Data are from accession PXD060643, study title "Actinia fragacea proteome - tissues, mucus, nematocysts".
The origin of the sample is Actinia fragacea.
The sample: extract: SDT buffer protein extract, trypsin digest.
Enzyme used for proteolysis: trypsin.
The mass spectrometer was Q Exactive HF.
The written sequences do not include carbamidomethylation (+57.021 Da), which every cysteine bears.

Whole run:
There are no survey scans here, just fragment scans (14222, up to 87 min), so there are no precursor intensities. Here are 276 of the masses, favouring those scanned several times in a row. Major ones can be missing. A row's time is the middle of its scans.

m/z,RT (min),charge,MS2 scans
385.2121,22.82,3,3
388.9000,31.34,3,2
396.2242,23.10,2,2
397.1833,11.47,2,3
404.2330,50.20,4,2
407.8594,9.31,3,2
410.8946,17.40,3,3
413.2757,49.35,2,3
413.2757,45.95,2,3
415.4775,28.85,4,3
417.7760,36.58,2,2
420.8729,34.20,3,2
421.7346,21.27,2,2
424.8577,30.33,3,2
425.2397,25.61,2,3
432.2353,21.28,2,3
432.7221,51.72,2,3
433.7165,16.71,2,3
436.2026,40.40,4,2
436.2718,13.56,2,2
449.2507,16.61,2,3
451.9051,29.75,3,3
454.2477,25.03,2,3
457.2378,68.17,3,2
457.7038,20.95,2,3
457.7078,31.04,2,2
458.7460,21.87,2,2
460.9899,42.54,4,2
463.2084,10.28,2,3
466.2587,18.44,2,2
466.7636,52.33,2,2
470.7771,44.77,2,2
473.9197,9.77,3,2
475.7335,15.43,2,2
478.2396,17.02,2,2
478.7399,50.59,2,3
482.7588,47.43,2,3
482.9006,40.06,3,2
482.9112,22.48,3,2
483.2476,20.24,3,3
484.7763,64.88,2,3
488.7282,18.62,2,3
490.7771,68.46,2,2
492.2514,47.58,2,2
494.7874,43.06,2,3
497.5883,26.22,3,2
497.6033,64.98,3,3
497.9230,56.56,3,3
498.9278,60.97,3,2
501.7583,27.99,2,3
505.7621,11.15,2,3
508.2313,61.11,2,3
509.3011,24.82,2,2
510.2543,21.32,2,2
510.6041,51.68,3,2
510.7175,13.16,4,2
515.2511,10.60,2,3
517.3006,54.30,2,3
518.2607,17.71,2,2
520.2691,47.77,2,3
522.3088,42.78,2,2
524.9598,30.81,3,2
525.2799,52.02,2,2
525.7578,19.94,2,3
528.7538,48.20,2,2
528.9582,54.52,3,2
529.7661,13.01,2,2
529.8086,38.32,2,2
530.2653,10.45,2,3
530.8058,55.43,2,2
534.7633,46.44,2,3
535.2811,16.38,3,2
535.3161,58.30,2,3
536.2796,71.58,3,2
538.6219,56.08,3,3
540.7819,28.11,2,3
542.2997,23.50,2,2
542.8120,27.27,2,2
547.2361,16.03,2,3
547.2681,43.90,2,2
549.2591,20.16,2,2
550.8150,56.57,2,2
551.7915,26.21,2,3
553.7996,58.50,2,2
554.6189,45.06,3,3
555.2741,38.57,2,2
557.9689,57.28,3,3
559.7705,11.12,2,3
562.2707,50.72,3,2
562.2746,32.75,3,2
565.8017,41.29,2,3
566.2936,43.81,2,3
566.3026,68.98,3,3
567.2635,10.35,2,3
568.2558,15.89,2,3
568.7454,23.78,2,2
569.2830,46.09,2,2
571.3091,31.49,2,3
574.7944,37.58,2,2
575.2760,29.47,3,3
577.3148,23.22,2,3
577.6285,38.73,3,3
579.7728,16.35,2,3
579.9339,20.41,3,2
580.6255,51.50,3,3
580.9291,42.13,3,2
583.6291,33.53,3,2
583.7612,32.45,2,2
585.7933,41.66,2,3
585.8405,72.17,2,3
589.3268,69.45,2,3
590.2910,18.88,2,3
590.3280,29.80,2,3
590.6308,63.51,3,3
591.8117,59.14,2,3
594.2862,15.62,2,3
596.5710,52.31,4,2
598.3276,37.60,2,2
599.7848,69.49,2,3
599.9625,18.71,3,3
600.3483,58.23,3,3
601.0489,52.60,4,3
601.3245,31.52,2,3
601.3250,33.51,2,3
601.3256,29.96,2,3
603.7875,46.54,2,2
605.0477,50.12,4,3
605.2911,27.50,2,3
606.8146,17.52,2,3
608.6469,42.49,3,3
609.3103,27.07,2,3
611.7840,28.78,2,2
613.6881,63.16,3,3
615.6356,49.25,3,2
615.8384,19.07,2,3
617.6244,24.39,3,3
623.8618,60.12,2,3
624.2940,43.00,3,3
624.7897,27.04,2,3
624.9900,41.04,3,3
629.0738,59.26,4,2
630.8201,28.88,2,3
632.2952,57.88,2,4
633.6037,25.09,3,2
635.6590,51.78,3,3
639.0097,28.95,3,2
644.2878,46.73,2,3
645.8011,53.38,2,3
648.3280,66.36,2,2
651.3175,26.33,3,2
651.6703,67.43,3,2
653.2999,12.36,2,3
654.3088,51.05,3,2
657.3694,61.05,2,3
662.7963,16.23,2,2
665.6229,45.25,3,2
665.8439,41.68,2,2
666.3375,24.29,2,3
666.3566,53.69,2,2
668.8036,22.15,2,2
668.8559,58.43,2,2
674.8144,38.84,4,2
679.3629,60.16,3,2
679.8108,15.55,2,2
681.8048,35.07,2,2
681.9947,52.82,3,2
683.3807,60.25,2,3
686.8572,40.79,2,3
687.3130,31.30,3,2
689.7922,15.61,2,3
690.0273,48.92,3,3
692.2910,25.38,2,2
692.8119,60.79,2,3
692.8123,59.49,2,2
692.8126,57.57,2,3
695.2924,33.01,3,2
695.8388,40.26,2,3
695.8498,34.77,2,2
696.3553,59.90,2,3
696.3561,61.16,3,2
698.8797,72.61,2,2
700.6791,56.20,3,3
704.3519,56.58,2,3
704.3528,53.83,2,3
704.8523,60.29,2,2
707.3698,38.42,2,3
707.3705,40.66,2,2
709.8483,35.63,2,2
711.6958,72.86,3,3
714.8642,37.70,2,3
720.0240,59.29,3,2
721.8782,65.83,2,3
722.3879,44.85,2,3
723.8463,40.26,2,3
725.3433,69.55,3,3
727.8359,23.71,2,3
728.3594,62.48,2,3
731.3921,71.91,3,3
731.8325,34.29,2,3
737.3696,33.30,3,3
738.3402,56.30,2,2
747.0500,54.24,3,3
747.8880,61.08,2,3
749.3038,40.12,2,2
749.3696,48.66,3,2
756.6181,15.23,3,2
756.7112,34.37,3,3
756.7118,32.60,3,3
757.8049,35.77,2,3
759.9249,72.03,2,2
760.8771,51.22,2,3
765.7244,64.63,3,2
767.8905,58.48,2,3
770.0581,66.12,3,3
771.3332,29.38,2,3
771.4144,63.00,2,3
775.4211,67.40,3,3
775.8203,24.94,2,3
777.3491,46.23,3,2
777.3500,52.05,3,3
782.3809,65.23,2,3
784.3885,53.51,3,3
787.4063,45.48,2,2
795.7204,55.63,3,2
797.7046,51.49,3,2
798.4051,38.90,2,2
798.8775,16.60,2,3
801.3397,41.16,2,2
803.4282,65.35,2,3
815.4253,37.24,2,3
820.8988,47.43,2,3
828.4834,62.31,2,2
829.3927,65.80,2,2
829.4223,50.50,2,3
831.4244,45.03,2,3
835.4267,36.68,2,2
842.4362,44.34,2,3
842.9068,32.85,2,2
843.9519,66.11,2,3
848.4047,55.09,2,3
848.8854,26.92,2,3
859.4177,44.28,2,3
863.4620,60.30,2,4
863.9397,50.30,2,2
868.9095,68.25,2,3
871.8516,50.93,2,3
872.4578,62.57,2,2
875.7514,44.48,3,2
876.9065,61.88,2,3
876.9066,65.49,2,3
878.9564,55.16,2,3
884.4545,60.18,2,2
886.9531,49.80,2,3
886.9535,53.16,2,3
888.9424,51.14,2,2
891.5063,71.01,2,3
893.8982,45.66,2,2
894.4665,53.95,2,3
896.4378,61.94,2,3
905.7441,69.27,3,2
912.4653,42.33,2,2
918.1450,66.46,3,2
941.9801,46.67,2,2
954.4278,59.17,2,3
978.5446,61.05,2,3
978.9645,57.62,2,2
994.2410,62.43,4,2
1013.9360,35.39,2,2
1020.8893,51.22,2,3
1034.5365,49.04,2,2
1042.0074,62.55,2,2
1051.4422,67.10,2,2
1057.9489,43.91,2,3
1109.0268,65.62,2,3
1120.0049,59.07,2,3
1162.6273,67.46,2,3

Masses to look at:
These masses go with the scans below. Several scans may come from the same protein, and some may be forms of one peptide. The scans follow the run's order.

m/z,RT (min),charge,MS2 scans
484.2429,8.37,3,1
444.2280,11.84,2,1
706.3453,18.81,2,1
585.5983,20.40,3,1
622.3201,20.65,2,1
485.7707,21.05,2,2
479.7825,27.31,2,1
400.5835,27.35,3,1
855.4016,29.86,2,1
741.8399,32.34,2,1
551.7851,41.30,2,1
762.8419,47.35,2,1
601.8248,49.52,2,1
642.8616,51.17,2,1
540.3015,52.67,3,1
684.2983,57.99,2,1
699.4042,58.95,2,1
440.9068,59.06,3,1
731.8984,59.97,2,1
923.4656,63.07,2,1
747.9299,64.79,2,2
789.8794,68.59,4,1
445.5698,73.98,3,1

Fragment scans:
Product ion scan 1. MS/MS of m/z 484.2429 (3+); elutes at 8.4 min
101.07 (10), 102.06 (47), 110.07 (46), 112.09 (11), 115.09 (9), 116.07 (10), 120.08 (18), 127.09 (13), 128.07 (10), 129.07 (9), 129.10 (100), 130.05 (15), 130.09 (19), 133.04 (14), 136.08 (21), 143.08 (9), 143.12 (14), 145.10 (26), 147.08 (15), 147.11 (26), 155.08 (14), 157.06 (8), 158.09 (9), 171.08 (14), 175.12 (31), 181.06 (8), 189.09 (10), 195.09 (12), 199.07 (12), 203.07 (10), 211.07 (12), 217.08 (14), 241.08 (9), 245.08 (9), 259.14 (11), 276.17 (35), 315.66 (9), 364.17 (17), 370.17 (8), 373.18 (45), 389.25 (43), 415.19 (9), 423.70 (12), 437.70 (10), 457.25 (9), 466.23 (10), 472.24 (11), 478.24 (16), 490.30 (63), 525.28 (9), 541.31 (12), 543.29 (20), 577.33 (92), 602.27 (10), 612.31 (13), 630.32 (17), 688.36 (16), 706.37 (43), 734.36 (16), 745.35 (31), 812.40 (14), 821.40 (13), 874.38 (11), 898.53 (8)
First choice: RKEESDESTLTR
ID confidence: 0.99
Protein: Zinc finger CCCH domain-containing protein 13-like isoform X3 (LOC116309075, A0A6P8JD34, Actinia tenebrosa)
Assignments: y5 577.33, y4 490.30, imm. E 102.06, b6++ 373.18, y6 706.37, y3 389.25, y2 276.17, y1 175.12, b6 745.35, b4 543.29, b6-H2O++ 364.17, b5 630.32, precursor-H2O+++ 478.24, y6-H2O 688.36, int ES 217.08, int ST-H2O 171.08, y7 821.40, b5-H2O 612.31, int ES-H2O 199.07, y2-NH3 259.14, b7 874.38, imm. R-NH3 112.09, int ST 189.09, b7++ 437.70, int SD 203.07, b5++ 315.66, y1-NH3 158.09, b4-H2O 525.28, int DE 245.08

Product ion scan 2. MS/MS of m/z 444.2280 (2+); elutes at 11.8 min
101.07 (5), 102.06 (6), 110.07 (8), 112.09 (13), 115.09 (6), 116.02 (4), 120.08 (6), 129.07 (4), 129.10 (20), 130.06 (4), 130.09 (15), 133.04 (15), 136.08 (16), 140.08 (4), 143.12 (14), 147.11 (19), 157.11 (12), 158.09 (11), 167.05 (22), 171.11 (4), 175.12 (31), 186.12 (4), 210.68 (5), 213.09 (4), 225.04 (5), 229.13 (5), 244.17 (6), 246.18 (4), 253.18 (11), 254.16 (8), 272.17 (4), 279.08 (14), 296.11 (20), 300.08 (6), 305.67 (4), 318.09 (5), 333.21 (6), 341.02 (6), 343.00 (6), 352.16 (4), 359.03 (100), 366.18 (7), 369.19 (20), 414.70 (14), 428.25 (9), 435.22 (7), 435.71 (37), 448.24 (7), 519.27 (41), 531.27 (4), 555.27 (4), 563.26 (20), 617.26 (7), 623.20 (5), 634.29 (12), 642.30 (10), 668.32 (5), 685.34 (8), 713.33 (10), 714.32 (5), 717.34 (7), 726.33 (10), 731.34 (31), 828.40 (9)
First choice: RPDWSAR
ID confidence: 0.99
Protein: Zinc finger CCCH domain-containing protein 13-like isoform X3 (LOC116309075, A0A6P8JD34, Actinia tenebrosa)
Assignments: y4 519.27, precursor-NH3++ 435.71, y1 175.12, y6 731.34, b3 369.19, imm. R-NH3 112.09, y1-H2O 157.11, y5 634.29, y1-NH3 158.09, b5 642.30, b6 713.33, a6 685.34, b2 254.16, precursor-H2O++ 435.22, y6++ 366.18, y5-NH3 617.26, y2-NH3 229.13, y6-NH3 714.32, b3-NH3 352.16, b4 555.27

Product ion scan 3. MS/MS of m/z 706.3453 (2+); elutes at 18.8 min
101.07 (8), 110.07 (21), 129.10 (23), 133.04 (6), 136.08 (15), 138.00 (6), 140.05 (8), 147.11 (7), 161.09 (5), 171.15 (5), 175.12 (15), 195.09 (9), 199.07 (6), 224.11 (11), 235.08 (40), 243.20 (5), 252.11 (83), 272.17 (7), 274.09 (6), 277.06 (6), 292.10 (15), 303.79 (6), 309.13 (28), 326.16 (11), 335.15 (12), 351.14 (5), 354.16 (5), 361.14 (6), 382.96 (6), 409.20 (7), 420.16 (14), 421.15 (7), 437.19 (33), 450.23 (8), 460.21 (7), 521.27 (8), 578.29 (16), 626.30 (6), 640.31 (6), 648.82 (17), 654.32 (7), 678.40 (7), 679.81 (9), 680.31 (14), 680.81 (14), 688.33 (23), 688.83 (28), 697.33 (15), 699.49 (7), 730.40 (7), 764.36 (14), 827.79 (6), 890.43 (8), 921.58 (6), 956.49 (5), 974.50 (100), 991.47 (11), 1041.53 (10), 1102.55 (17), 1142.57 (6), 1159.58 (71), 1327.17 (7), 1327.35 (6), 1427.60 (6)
First choice: NHGQPLWQSTSR via the M+1 peak
ID confidence: 0.90
Protein: Uncharacterized protein LOC116286842 (LOC116286842, A0A6P8GYK1, Actinia tenebrosa)
Assignments: y8 974.50, b2 252.11, y10 1159.58, b2-NH3 235.08, b4 437.19, b3 309.13, imm. H 110.07, y9 1102.55, y11++ 648.82, y5 578.29, y1 175.12, precursor-NH3++ 697.33, b3-NH3 292.10, y6 764.36, b4-NH3 420.16, a2 224.11, int HG 195.09, y4 450.23, imm. Q 101.07, a4 409.20, y10-NH3 1142.57, y11-NH3++ 640.31, y8-H2O 956.49

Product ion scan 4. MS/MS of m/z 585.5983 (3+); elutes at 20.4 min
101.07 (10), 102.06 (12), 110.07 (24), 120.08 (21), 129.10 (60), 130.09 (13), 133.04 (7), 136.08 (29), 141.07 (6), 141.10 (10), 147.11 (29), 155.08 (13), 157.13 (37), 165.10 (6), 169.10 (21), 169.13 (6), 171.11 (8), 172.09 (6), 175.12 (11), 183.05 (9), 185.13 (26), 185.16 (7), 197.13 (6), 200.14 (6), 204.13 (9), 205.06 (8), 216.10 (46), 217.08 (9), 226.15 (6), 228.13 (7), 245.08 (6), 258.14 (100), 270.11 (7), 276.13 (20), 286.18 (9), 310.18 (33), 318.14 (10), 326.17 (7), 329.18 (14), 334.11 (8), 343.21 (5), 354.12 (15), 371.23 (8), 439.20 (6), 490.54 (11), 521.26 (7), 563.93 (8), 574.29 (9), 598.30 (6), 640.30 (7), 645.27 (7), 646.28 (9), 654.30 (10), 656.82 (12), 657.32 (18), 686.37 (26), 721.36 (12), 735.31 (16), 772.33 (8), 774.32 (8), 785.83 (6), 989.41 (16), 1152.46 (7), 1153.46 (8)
First choice: AITPGYYSQECNSHK
ID confidence: 0.99
Protein: Dickkopf-related protein 3-like (LOC116298078, A0A6P8I128, Actinia tenebrosa)
Assignments: y1-H2O 129.10, a2 157.13, y1 147.11, imm. Y 136.08, b2 185.13, imm. H 110.07, y12++ 735.31, y8 989.41, y1-NH3 130.09, imm. E 102.06, y12+++ 490.54, int PGY 318.14, imm. Q 101.07, b3 286.18, y6 774.32, y9 iso1 1153.46, imm. C(cam) 133.04, y9 1152.46, y5 645.27, y13++ 785.83

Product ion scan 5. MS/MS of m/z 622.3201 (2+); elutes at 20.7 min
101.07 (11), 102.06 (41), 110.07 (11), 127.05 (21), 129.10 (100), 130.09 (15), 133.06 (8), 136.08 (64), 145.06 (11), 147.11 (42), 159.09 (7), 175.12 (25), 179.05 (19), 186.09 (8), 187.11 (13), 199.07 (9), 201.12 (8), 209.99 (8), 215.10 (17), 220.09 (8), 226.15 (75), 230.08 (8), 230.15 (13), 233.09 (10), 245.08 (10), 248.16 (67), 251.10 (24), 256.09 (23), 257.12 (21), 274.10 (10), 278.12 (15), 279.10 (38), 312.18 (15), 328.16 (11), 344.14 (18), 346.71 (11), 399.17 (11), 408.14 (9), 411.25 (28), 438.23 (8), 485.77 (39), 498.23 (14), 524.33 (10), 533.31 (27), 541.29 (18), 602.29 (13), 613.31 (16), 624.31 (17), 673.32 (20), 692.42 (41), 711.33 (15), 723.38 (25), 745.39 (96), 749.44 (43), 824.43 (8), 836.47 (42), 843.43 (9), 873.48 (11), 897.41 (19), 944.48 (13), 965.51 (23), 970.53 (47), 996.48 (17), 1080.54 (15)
First choice: GSEPKPDWVTK
ID confidence: 0.99
Protein: Zinc finger CCCH domain-containing protein 13-like isoform X3 (LOC116309075, A0A6P8JD34, Actinia tenebrosa)
Assignments: y1-H2O 129.10, y6 745.39, y2 248.16, y8 970.53, y1 147.11, imm. E 102.06, y8++ 485.77, y4 533.31, int PKPDWV 723.38, b3-H2O 256.09, b2-H2O 127.05, b8 897.41, y9-H2O++ 541.29, int PKPDW 624.31, b9 996.48, precursor-H2O++ 613.31, y1-NH3 130.09, b7 711.33, int PDWV 498.23, y2-H2O 230.15, int PDW 399.17, y7 873.48, b2 145.06, b3 274.10, int PKPD 438.23, imm. W 159.09

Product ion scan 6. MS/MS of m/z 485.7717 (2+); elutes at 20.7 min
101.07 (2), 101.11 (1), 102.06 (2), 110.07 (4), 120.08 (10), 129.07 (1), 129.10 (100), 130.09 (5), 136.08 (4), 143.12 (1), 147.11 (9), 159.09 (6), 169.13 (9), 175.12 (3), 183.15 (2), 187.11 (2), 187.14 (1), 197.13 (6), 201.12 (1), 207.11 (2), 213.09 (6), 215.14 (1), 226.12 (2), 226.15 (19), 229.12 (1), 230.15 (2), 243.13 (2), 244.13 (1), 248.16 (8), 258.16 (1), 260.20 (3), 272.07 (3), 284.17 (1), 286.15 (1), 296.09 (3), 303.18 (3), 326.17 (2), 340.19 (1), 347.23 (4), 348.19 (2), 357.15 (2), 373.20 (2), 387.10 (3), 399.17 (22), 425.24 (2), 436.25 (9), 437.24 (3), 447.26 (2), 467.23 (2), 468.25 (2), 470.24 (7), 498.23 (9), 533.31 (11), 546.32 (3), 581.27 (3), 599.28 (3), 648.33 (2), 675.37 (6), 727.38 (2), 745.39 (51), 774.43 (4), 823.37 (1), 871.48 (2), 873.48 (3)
Relative to scan 5, the neutral mass is about 273.10 Da lighter. The peaks in common include that scan's y1, y2, y4, y6 and y7.
First choice: PKPDWVTK
ID confidence: 0.99
Protein: Zinc finger CCCH domain-containing protein 13-like isoform X3 (LOC116309075, A0A6P8JD34, Actinia tenebrosa)
Assignments: y1-H2O 129.10, y6 745.39, int PDW 399.17, b2 226.15, y4 533.31, int PDWV 498.23, y1 147.11, y2 248.16, imm. W 159.09, y1-NH3 130.09, y3 347.23, y7 873.48, y7++ 437.24, int PDWVT 599.28, y5 648.33, y6-H2O 727.38, y2-H2O 230.15, y6++ 373.20, imm. K 101.11

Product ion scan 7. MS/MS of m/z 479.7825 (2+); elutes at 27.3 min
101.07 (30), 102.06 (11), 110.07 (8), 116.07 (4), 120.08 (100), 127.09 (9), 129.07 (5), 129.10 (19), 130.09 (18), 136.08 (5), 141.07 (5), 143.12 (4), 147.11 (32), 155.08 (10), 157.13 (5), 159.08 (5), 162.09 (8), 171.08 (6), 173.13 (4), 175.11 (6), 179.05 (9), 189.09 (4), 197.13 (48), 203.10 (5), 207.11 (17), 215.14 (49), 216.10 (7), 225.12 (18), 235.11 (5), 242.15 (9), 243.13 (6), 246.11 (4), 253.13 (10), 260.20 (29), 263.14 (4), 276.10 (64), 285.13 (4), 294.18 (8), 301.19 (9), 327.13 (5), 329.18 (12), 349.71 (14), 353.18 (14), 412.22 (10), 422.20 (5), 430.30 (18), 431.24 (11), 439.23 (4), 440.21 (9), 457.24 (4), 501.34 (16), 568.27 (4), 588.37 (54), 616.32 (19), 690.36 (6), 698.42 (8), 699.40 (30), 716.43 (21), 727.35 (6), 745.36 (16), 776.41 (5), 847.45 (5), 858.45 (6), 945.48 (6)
First choice: ELQSAGIIK
ID confidence: 0.99
Protein: Uncharacterized protein LOC116306425 isoform X1 (LOC116306425, A0A6P8IYU9, Actinia tenebrosa)
Assignments: y6 588.37, a2 215.14, y1 147.11, imm. Q 101.07, y7-NH3 699.40, y2 260.20, y7 716.43, y1-H2O 129.10, y4 430.30, b2-H2O 225.12, y1-NH3 130.09, y5 501.34, y7-H2O++ 349.71, b3-H2O 353.18, int LQS 329.18, a1 102.06, int AGI 242.15, b4-H2O 440.21, y7-H2O 698.42, int SAG 216.10, b2 243.13, b6-H2O 568.27

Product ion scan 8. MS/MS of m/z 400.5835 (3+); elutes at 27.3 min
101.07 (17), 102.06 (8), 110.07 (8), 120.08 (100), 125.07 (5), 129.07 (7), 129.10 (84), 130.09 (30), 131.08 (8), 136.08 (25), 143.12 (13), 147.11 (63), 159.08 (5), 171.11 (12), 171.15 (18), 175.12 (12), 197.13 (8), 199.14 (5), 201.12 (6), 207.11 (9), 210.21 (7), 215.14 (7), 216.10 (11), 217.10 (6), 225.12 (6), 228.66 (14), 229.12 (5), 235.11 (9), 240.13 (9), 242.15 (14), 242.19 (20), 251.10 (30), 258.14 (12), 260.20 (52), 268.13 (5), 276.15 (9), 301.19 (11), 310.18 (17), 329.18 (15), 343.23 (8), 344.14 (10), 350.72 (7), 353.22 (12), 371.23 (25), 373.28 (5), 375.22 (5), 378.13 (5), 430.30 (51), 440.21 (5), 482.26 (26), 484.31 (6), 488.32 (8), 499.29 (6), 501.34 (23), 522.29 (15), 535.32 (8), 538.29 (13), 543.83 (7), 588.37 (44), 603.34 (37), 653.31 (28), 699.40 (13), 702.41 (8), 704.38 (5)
Compared with scan 7, this peptide measures about 241.18 Da heavier. Shared peaks include that scan's y1, y2, y4, y5 and y6. Shifted by that mass: scan 7's b2 to 484.31 (b4 here).
First choice: LKELQSAGIIK
ID confidence: 0.99
Protein: Uncharacterized protein LOC116306425 isoform X1 (LOC116306425, A0A6P8IYU9, Actinia tenebrosa)
Assignments: y1-H2O 129.10, y1 147.11, y2 260.20, y4 430.30, y6 588.37, y1-NH3 130.09, b3 371.23, y5 501.34, b2 242.19, imm. Q 101.07, int LQS 329.18, int AGI 242.15, b6 699.40, b3-H2O 353.22, int SAG 216.10, imm. E 102.06, y10-NH3++ 535.32, a3 343.23, y10++ 543.83, b4 484.31, int KELQ 499.29, y3 373.28

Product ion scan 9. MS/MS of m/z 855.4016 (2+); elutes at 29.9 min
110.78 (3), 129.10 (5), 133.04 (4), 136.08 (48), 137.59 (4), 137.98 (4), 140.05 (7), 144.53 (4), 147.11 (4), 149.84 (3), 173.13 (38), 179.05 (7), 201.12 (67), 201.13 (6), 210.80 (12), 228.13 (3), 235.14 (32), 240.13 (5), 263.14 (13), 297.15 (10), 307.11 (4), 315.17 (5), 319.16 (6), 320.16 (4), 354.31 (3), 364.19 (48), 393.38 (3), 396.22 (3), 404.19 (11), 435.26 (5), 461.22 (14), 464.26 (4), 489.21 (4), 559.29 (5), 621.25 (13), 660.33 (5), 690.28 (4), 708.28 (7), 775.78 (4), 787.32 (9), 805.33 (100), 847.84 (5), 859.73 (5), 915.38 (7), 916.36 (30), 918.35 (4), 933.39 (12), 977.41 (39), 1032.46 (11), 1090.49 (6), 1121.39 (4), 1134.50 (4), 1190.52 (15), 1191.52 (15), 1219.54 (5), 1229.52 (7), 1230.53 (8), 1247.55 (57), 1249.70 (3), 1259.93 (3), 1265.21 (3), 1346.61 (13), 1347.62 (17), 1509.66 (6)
First choice: TVYVGGTVQPSCGPCK
ID confidence: 0.99
Protein: Dickkopf-related protein 3-like (LOC116298078, A0A6P8I128, Actinia tenebrosa)
Assignments: y7 805.33, b2 201.12, y12 1247.55, imm. Y 136.08, b3 364.19, a2 173.13, int VY-CO 235.14, y8-NH3 916.36, y13 iso1 1347.62, y11 iso1 1191.52, y11 1190.52, y4 461.22, y5 621.25, int VY 263.14, y13 1346.61, y8 933.39, y3 404.19, y9 1032.46, y7-H2O 787.32, y12-NH3 1230.53, y8-H2O 915.38, y6 708.28, y14 1509.66, b7-H2O 660.33, y1-H2O 129.10, b6-H2O 559.29, int VGGT 315.17, int YVG 320.16, imm. C(cam) 133.04, y1 147.11, int VQ 228.13

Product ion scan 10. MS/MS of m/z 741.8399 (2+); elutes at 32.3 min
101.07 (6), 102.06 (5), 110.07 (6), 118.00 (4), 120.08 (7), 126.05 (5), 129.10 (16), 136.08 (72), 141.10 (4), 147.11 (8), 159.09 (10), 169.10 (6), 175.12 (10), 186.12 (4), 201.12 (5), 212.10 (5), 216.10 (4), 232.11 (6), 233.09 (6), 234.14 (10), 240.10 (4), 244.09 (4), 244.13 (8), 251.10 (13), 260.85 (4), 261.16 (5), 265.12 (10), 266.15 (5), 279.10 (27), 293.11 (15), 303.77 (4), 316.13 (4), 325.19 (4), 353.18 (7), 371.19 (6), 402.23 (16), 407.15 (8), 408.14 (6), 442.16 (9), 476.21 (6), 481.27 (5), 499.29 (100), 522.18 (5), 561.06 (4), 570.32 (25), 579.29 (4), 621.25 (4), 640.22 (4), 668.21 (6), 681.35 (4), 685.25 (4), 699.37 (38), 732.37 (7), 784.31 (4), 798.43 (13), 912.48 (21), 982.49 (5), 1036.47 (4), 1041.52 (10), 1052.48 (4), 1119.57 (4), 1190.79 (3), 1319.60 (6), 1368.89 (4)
First choice: YDYENVEAPPASK
ID confidence: 0.99
Protein: phosphoglucomutase (alpha-D-glucose-1,6-bisphosphate-dependent) (LOC116307973, A0A6P8J8R7, Actinia tenebrosa)
Assignments: y5 499.29, imm. Y 136.08, y7 699.37, b2 279.10, y6 570.32, y9 912.48, y4 402.23, y1-H2O 129.10, int YE 293.11, y8 798.43, a2 251.10, y2 234.14, int YE-CO 265.12, y10 1041.52, b3 442.16, y1 147.11, int YEN 407.15, int PPAS 353.18, y12 1319.60, int AP 169.10, b5-NH3 668.21, int DYE 408.14, y5-H2O 481.27, int DYEN 522.18, imm. E 102.06, int APP 266.15, int AP-CO 141.10, b5 685.25, int EN-CO 216.10, y7-H2O 681.35, int EN 244.09, b6 784.31

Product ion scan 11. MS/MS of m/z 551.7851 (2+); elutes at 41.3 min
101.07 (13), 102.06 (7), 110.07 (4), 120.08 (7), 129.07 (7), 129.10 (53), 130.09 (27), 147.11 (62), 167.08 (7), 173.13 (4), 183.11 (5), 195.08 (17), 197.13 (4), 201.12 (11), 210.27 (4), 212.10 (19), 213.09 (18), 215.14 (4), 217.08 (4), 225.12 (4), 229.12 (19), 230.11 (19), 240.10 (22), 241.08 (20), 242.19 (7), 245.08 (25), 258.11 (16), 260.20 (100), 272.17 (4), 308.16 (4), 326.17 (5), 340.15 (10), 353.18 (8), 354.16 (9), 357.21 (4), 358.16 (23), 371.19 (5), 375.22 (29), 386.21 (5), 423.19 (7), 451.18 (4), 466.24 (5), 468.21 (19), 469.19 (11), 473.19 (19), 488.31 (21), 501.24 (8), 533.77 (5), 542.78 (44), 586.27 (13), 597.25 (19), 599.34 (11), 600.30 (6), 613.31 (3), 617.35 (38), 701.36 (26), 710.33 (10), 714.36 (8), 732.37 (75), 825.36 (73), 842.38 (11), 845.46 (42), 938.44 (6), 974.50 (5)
First choice: QELDELDLK
ID confidence: 0.99
Protein: Zinc finger CCCH domain-containing protein 13-like isoform X3 (LOC116309075, A0A6P8JD34, Actinia tenebrosa)
Assignments: y2 260.20, y6 732.37, b7-H2O 825.36, y1 147.11, y1-H2O 129.10, precursor-H2O++ 542.78, y7 845.46, y5 617.35, y3 375.22, y1-NH3 130.09, int DE 245.08, int ELD 358.16, b2-H2O 240.10, y4 488.31, b2-NH3 241.08, int DELD 473.19, b4-H2O 468.21, int LD 229.12, a2 230.11, b5-H2O 597.25, b2 258.11, a1 101.07, int LD-CO 201.12, y5-H2O 599.34, b4-NH3 469.19, int ELD-H2O 340.15, b6-H2O 710.33, b3-NH3 354.16, b3-H2O 353.18, y6-H2O 714.36, y2-H2O 242.19, imm. E 102.06, b8-H2O 938.44, y8 974.50, b3 371.19, int DE-CO 217.08, y3-H2O 357.21

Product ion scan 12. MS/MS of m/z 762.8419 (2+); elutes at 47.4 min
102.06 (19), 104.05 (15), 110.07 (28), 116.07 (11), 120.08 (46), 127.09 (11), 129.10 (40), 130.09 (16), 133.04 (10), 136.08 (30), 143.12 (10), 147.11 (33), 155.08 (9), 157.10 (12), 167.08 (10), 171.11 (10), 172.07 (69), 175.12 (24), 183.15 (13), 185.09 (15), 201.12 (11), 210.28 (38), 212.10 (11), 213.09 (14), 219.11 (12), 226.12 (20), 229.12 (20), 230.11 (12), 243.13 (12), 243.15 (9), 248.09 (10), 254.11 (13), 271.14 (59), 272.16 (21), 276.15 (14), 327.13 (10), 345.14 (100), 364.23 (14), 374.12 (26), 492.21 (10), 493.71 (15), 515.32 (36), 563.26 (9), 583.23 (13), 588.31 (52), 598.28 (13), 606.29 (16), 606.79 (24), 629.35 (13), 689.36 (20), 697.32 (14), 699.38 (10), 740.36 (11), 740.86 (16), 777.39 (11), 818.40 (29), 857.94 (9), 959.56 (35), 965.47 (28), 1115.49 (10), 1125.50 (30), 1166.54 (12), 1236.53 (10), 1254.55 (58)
First choice: NGVECFETPTGWK
ID confidence: 0.99
Protein: phosphoglucomutase (alpha-D-glucose-1,6-bisphosphate-dependent) (LOC116307973, A0A6P8J8R7, Actinia tenebrosa)
Assignments: b2 172.07, b3 271.14, y10 1254.55, y5 588.31, imm. F 120.08, y1-H2O 129.10, y1 147.11, y9 1125.50, y7 818.40, y8 965.47, y6 689.36, imm. E 102.06, y1-NH3 130.09, b3-NH3 254.11, imm. C(cam) 133.04, y10-H2O 1236.53, a3 243.15, y9++ 563.26

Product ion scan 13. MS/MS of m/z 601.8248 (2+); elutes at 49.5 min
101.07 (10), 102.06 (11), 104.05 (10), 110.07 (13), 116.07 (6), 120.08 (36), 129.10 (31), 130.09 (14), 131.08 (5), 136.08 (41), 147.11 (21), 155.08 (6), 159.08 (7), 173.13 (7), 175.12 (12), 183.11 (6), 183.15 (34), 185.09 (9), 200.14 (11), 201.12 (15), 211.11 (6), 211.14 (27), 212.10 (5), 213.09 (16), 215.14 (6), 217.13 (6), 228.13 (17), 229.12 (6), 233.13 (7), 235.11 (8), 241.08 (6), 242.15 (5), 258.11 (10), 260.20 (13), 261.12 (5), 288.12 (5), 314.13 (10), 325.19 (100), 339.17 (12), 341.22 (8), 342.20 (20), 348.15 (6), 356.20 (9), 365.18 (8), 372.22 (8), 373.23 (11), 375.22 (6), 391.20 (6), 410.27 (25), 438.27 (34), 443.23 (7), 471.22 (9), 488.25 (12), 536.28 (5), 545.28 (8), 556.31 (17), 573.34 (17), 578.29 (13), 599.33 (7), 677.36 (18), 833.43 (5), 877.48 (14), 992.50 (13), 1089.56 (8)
First choice: not identified

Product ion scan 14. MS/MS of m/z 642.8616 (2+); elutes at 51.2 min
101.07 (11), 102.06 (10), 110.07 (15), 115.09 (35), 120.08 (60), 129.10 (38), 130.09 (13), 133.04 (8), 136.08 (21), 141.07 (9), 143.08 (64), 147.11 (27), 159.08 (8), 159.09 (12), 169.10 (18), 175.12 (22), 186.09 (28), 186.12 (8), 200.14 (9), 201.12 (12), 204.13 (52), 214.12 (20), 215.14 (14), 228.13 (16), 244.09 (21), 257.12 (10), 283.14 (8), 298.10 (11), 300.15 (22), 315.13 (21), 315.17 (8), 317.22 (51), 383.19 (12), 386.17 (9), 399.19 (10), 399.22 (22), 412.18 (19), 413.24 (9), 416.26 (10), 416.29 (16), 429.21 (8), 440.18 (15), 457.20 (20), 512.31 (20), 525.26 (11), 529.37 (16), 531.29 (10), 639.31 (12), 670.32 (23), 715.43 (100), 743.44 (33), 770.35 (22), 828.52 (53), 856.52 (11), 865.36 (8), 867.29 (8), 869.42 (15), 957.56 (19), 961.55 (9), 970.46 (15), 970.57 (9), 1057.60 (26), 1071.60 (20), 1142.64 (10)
First choice: AAANEIGELVIGK
ID confidence: 0.99
Protein: phosphoglucomutase (alpha-D-glucose-1,6-bisphosphate-dependent) (LOC116307973, A0A6P8J8R7, Actinia tenebrosa)
Assignments: y7 715.43, b2 143.08, y8 828.52, y2 204.13, y3 317.22, y1-H2O 129.10, a2 115.09, int AN 186.09, y1 147.11, int GELV 399.22, int EIG 300.15, int NE 244.09, int ANE 315.13, b5 457.20, b3 214.12, y10 1071.60, y9 957.56, y4 416.29, y5 529.37, b5-NH3 440.18, y1-NH3 130.09, y11 1142.64, int AAN 257.12, imm. E 102.06, int AANE 386.17, int IGEL 413.24, a5 429.21, a3 186.12

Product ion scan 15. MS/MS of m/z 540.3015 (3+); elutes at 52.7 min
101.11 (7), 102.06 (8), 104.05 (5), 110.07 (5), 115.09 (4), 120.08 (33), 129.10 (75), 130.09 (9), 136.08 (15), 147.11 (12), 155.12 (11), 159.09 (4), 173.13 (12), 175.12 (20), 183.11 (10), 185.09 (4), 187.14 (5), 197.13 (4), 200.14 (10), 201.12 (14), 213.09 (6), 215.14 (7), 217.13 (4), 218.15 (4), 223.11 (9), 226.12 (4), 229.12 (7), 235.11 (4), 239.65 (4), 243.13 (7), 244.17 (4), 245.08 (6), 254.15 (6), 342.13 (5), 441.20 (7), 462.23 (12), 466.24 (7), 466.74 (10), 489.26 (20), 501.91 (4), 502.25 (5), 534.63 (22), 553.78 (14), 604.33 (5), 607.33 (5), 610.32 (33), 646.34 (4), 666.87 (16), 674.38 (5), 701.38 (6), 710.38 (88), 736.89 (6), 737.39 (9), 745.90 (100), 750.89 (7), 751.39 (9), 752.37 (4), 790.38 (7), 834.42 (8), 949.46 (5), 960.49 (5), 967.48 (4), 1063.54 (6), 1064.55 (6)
First choice: KASILEGLAEEFRR
ID confidence: 0.99
Protein: Zinc finger CCCH domain-containing protein 13-like isoform X3 (LOC116309075, A0A6P8JD34, Actinia tenebrosa)
Assignments: y13++ 745.90, y12++ 710.38, imm. F 120.08, y10++ 610.32, precursor-NH3+++ 534.63, y1 175.12, y8++ 489.26, y11++ 666.87, y9++ 553.78, int SI 201.12, int SI-CO 173.13, b2-NH3 183.11, b2 200.14, y13-NH3++ 737.39, imm. E 102.06, a1 101.11, y6-NH3 790.38, int LE 243.13, int LE-CO 215.14, y12-H2O++ 701.38, y13-H2O++ 736.89, y8-NH3 960.49, y4 607.33, y3++ 239.65

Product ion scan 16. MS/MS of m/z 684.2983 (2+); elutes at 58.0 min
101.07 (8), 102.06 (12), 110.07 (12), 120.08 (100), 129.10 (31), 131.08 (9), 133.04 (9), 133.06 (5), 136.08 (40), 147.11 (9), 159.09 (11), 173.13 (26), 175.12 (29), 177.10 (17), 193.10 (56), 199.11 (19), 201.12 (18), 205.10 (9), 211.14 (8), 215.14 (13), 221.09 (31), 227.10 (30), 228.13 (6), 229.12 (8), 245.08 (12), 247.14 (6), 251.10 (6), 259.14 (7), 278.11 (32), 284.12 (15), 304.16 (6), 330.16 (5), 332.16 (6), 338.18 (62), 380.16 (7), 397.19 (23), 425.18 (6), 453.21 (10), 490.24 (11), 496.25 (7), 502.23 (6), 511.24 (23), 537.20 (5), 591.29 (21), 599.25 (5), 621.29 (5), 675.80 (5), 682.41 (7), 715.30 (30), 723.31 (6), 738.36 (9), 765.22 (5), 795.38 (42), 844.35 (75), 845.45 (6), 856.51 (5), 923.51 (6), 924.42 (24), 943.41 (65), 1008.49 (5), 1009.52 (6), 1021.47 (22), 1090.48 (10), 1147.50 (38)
First choice: GYGFVEFDDYR
ID confidence: 0.99
Protein: Serine-arginine protein 55-like isoform X1 (LOC116304818, A0A6P8ITC6, Actinia tenebrosa)
Assignments: imm. F 120.08, y6 844.35, y7 943.41, y2 338.18, a2 193.10, imm. Y 136.08, y9 1147.50, b3 278.11, b2 221.09, y5 715.30, y1 175.12, a4 397.19, int VE-CO 201.12, int GF-CO 177.10, imm. E 102.06, y3 453.21, y8 1090.48, int GF 205.10, int VE 229.12, int GFV 304.16, int FV 247.14, b4 425.18

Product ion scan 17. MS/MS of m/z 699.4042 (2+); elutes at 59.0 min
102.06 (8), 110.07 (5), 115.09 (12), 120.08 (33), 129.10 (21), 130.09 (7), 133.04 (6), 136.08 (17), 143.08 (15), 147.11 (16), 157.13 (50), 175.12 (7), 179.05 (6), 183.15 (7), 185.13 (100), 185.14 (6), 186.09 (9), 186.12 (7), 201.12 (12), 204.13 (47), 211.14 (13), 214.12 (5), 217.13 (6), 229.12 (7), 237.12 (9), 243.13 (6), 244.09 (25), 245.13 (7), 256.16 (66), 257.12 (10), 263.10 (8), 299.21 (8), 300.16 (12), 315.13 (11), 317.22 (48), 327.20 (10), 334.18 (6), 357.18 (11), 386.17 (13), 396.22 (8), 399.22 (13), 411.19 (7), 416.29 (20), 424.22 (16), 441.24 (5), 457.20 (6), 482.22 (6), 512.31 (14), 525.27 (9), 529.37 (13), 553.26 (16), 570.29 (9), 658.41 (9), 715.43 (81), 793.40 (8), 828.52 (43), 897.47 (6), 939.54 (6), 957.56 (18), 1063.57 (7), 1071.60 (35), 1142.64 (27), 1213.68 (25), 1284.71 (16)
Relative to scan 14, this peptide measures about 113.09 Da heavier. Shared peaks include that scan's y3, y4, y5, y7, y8, y9, y10 and y11. Moved by the same mass: that scan's b2 to 256.16 (b3 here), b3 to 327.20 (b4 here), b5 to 570.29 (b6 here).
First choice: IAAANEIGELVIGK
ID confidence: 0.99
Protein: phosphoglucomutase (alpha-D-glucose-1,6-bisphosphate-dependent) (LOC116307973, A0A6P8J8R7, Actinia tenebrosa)
Assignments: b2 185.13, y7 715.43, b3 256.16, a2 157.13, y3 317.22, y2 204.13, y8 828.52, y10 1071.60, y11 1142.64, int NE 244.09, y12 1213.68, y1-H2O 129.10, y4 416.29, y9 957.56, b6-NH3 553.26, y1 147.11, b5-NH3 424.22, y13 1284.71, int AA 143.08, int GELV 399.22, int AANE 386.17, y5 529.37, int AA-CO 115.09, int EIG 300.16, int NEI 357.18, int ANE 315.13, b4 327.20, int AAN 257.12, y6 658.41, b6 570.29, int AN 186.09, y3-H2O 299.21, imm. E 102.06, b11-H2O 1063.57, y2-H2O 186.12, y1-NH3 130.09, int EI 243.13, b5 441.24, int AAA 214.12

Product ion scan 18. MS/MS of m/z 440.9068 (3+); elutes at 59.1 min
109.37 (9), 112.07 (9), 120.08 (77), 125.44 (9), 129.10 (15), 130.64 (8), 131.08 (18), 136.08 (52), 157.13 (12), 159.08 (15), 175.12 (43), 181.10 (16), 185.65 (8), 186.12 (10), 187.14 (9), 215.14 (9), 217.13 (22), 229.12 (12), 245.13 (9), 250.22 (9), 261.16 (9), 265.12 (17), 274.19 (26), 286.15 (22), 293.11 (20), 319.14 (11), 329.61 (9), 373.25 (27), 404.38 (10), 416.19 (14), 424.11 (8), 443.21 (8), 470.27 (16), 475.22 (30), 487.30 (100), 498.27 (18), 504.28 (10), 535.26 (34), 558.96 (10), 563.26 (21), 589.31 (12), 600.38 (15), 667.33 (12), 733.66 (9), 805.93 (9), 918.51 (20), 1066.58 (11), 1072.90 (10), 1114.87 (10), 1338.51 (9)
First choice: ASPFGGGFINVVR
ID confidence: 0.99
Protein: Zinc finger CCCH domain-containing protein 13-like isoform X3 (LOC116309075, A0A6P8JD34, Actinia tenebrosa)
Assignments: y4 487.30, imm. F 120.08, y1 175.12, y3 373.25, y2 274.19, int PFGGGF 563.26, y9 918.51, a2 131.08, y4-NH3 470.27, y5 600.38, b2 159.08, int PFGGG 416.19, int FGGG 319.14

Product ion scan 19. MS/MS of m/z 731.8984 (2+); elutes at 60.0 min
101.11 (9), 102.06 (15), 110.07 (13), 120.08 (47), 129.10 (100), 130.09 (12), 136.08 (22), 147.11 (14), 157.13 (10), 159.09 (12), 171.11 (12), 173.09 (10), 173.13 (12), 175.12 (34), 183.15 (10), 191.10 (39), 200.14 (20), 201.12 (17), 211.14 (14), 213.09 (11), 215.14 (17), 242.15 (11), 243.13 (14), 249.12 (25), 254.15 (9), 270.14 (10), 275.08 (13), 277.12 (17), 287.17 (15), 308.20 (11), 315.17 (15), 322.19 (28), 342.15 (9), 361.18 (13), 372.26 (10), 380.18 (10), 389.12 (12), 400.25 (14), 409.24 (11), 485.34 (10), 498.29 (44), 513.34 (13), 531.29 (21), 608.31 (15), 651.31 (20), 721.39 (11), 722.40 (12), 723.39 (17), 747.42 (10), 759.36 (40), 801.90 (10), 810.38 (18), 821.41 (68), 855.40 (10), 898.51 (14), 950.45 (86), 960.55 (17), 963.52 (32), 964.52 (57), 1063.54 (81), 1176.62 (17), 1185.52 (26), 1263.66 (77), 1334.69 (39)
First choice: KASILEGLAEEFR
ID confidence: 0.99
Protein: Zinc finger CCCH domain-containing protein 13-like isoform X3 (LOC116309075, A0A6P8JD34, Actinia tenebrosa)
Assignments: y8 950.45, y9 1063.54, y11 1263.66, y7 821.41, imm. F 120.08, y12 1334.69, y1 175.12, y2 322.19, int EF-CO 249.12, b2 200.14, y5 651.31, int SI 201.12, int EF 277.12, y10 1176.62, int LE-CO 215.14, b3 287.17, imm. E 102.06, int LE 243.13, b4 400.25, b5 513.34, int SI-CO 173.13, int GL 171.11, int GLA 242.15, a5 485.34, a4 372.26, b3-NH3 270.14, a1 101.11

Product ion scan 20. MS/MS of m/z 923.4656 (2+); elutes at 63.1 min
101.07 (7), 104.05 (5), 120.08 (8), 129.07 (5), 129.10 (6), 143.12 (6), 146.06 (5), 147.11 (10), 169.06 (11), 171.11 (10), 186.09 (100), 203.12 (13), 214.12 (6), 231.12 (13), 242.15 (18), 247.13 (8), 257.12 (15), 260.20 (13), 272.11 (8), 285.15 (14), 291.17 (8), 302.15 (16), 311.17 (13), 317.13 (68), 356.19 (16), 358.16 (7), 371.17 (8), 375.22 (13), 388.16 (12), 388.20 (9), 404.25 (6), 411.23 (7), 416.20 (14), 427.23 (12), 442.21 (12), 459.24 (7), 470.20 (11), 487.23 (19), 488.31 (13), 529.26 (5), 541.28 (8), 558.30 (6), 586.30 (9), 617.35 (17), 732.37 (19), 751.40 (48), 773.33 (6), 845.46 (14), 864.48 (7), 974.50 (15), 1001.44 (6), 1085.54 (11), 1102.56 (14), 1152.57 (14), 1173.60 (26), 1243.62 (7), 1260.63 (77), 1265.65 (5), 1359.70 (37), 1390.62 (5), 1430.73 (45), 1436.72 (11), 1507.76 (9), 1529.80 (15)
Relative to scan 11, the neutral mass is about 743.36 Da heavier. Recurring here: that scan's y1, y2, y3, y4, y5, y6, y7 and y8.
First choice: GQMVAVSAQELDELDLK
ID confidence: 0.99
Protein: Zinc finger CCCH domain-containing protein 13-like isoform X3 (LOC116309075, A0A6P8JD34, Actinia tenebrosa)
Assignments: b2 186.09, y11 1260.63, b3 317.13, y13 1430.73, y12 1359.70, y10 1173.60, b5 487.23, y6 732.37, y5 617.35, int MVA 302.15, y14 1529.80, y8 974.50, b4 416.20, y7 845.46, y9 1102.56, y4 488.31, y2 260.20, int MV 231.12, y3 375.22, int MV-CO 203.12, y9-NH3 1085.54, b2-NH3 169.06, b5-NH3 470.20, y1 147.11, int VA 171.11, b6 586.30, a4 388.20, a5 459.24, int ELD 358.16, imm. Q 101.07, y1-H2O 129.10, a6 558.30, int VA-CO 143.12, imm. M 104.05

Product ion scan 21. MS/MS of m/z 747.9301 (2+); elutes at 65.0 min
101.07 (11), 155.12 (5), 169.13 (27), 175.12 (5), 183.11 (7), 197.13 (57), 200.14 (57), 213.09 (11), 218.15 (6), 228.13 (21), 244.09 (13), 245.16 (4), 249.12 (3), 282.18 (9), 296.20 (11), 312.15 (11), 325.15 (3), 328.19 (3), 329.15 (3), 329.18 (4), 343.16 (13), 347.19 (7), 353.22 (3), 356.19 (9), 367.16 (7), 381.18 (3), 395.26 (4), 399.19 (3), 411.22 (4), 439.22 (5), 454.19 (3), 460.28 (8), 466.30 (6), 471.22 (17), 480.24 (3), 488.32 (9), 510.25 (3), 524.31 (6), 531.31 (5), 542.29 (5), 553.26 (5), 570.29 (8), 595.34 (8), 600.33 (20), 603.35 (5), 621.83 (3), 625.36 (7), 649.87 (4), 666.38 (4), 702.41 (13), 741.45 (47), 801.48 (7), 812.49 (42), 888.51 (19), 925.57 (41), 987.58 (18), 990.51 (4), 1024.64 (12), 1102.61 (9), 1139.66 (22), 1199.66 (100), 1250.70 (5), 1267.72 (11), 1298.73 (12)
First choice: no reliable match
Part of the spectrum fits: VPVPDVSVVDLTVR (2+), giving y1 175.12, b2 197.13, b3 296.20, y4 488.32, y5 603.35, y6 702.41, y7 801.48, y8 888.51, y9 987.58, y10 1102.61, y11 1199.66, y12 1298.73

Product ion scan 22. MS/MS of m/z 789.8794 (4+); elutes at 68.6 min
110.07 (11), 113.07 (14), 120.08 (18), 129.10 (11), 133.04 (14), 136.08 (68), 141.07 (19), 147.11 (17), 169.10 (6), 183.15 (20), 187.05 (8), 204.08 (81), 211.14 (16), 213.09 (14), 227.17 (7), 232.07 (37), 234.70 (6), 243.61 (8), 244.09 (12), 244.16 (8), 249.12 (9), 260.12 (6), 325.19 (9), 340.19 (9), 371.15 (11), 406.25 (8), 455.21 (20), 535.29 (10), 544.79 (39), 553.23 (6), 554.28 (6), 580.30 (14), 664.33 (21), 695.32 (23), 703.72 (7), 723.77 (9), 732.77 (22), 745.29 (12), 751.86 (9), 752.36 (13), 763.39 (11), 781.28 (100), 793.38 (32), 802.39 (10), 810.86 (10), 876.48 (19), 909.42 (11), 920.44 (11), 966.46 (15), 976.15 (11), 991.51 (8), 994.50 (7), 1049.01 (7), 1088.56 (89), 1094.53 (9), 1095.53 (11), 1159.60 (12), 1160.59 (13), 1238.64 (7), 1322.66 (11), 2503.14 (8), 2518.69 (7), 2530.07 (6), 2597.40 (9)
First choice: CAPLEDFGGLHPDPNLTYAPDLVEEMKK
ID confidence: 0.90
Protein: phosphoglucomutase (alpha-D-glucose-1,6-bisphosphate-dependent) (LOC116307973, A0A6P8J8R7, Actinia tenebrosa)
Assignments: y9 1088.56, a2 204.08, imm. Y 136.08, y9++ 544.79, b2 232.07, y5 664.33, int PLED 455.21, int PL-CO 183.15, y7 876.48, imm. F 120.08, y1 147.11, int PL 211.14, int PD 213.09, a1 133.04, y10++ 580.30, y10 1159.60, y11 1322.66, y1-H2O 129.10, b17-NH3++ 909.42, y6 763.39, imm. H 110.07, b15++ 810.86, y4 535.29, int PNL 325.19, int PLE 340.19, y8 991.51, y3 406.25, y18++ 1049.01, int AP 169.10, int PDLVE 554.28

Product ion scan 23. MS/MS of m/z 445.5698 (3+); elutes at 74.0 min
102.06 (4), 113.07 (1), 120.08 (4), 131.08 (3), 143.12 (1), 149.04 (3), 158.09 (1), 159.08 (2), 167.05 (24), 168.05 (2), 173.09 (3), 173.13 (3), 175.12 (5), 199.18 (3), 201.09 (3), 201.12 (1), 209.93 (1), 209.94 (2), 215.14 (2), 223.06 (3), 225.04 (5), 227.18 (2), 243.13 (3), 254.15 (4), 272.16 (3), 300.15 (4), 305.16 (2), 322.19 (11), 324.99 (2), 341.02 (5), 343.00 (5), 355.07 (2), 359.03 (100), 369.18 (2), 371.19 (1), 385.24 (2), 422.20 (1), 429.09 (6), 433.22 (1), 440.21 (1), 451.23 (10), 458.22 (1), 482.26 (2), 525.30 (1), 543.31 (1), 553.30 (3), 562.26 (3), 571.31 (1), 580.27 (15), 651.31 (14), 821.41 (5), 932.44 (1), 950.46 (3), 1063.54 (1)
Compared with scan 19, this peptide measures about 128.09 Da lighter. Shared peaks include that scan's y1, y2, y5, y7, y8 and y9. Moved by the same mass: scan 19's b3 to 159.08 (b2 here), b4 to 272.16 (b3 here), b5 to 385.24 (b4 here).
First choice: ASILEGLAEEFR
ID confidence: 0.99
Protein: Zinc finger CCCH domain-containing protein 13-like isoform X3 (LOC116309075, A0A6P8JD34, Actinia tenebrosa)
Assignments: y4 580.27, y5 651.31, y2 322.19, y3 451.23, y1 175.12, y7 821.41, imm. E 102.06, int LEG 300.15, imm. F 120.08, b3-H2O 254.15, y4-H2O 562.26, y8 950.46, a2 131.08, b6-H2O 553.30, b3 272.16, y2-NH3 305.16, b2 159.08, b4 385.24, y1-NH3 158.09, y9 1063.54, y3-H2O 433.22, b6 571.31, int EGLA 371.19, a6 543.31, y8-H2O 932.44

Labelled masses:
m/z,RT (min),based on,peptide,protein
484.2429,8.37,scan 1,RKEESDESTLTR,Zinc finger CCCH domain-containing protein 13-like isoform X3 (A0A6P8JD34)
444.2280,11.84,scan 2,RPDWSAR,Zinc finger CCCH domain-containing protein 13-like isoform X3 (A0A6P8JD34)
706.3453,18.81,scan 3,NHGQPLWQSTSR via the M+1 peak,Uncharacterized protein LOC116286842 (A0A6P8GYK1)
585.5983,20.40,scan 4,AITPGYYSQECNSHK,Dickkopf-related protein 3-like (A0A6P8I128)
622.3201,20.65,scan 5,GSEPKPDWVTK,Zinc finger CCCH domain-containing protein 13-like isoform X3 (A0A6P8JD34)
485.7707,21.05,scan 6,PKPDWVTK,Zinc finger CCCH domain-containing protein 13-like isoform X3 (A0A6P8JD34)
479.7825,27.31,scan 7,ELQSAGIIK,Uncharacterized protein LOC116306425 isoform X1 (A0A6P8IYU9)
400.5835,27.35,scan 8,LKELQSAGIIK,Uncharacterized protein LOC116306425 isoform X1 (A0A6P8IYU9)
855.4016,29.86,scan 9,TVYVGGTVQPSCGPCK,Dickkopf-related protein 3-like (A0A6P8I128)
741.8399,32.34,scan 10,YDYENVEAPPASK,"phosphoglucomutase (alpha-D-glucose-1,6-bisphosphate-dependent) (A0A6P8J8R7)"
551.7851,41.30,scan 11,QELDELDLK,Zinc finger CCCH domain-containing protein 13-like isoform X3 (A0A6P8JD34)
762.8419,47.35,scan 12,NGVECFETPTGWK,"phosphoglucomutase (alpha-D-glucose-1,6-bisphosphate-dependent) (A0A6P8J8R7)"
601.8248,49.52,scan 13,not assigned,-
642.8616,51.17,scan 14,AAANEIGELVIGK,"phosphoglucomutase (alpha-D-glucose-1,6-bisphosphate-dependent) (A0A6P8J8R7)"
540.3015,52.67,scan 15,KASILEGLAEEFRR,Zinc finger CCCH domain-containing protein 13-like isoform X3 (A0A6P8JD34)
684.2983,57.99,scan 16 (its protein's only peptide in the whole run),GYGFVEFDDYR,Serine-arginine protein 55-like isoform X1 (A0A6P8ITC6) (rests on one peptide)
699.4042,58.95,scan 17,IAAANEIGELVIGK,"phosphoglucomutase (alpha-D-glucose-1,6-bisphosphate-dependent) (A0A6P8J8R7)"
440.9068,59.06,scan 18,ASPFGGGFINVVR,Zinc finger CCCH domain-containing protein 13-like isoform X3 (A0A6P8JD34)
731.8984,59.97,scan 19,KASILEGLAEEFR,Zinc finger CCCH domain-containing protein 13-like isoform X3 (A0A6P8JD34)
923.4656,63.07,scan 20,GQMVAVSAQELDELDLK,Zinc finger CCCH domain-containing protein 13-like isoform X3 (A0A6P8JD34)
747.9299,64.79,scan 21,not assigned,-
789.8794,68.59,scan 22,CAPLEDFGGLHPDPNLTYAPDLVEEMKK,"phosphoglucomutase (alpha-D-glucose-1,6-bisphosphate-dependent) (A0A6P8J8R7)"
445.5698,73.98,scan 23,ASILEGLAEEFR,Zinc finger CCCH domain-containing protein 13-like isoform X3 (A0A6P8JD34)

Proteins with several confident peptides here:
- Scans 1, 2, 5, 6, 11, 15, 18, 19, 20 and 23: 10 peptides of Zinc finger CCCH domain-containing protein 13-like isoform X3 (LOC116309075, A0A6P8JD34, Actinia tenebrosa). These scans cover residues 41-52, 173-186, 195-211, 284-296, 316-326 and 376-382 of its 414 residues.
- Scans 4 and 9: 2 peptides of Dickkopf-related protein 3-like (LOC116298078, A0A6P8I128, Actinia tenebrosa). These scans cover residues 36-50 and 148-163 of its 209 residues.
- Scans 7 and 8: 2 peptides of Uncharacterized protein LOC116306425 isoform X1 (LOC116306425, A0A6P8IYU9, Actinia tenebrosa). These scans cover residues 758-768 of its 1278 residues.
- Scans 10, 12, 14, 17 and 22: 5 peptides of phosphoglucomutase (alpha-D-glucose-1,6-bisphosphate-dependent) (LOC116307973, A0A6P8J8R7, Actinia tenebrosa). These scans cover residues 76-89, 251-278, 348-360 and 428-440 of its 566 residues.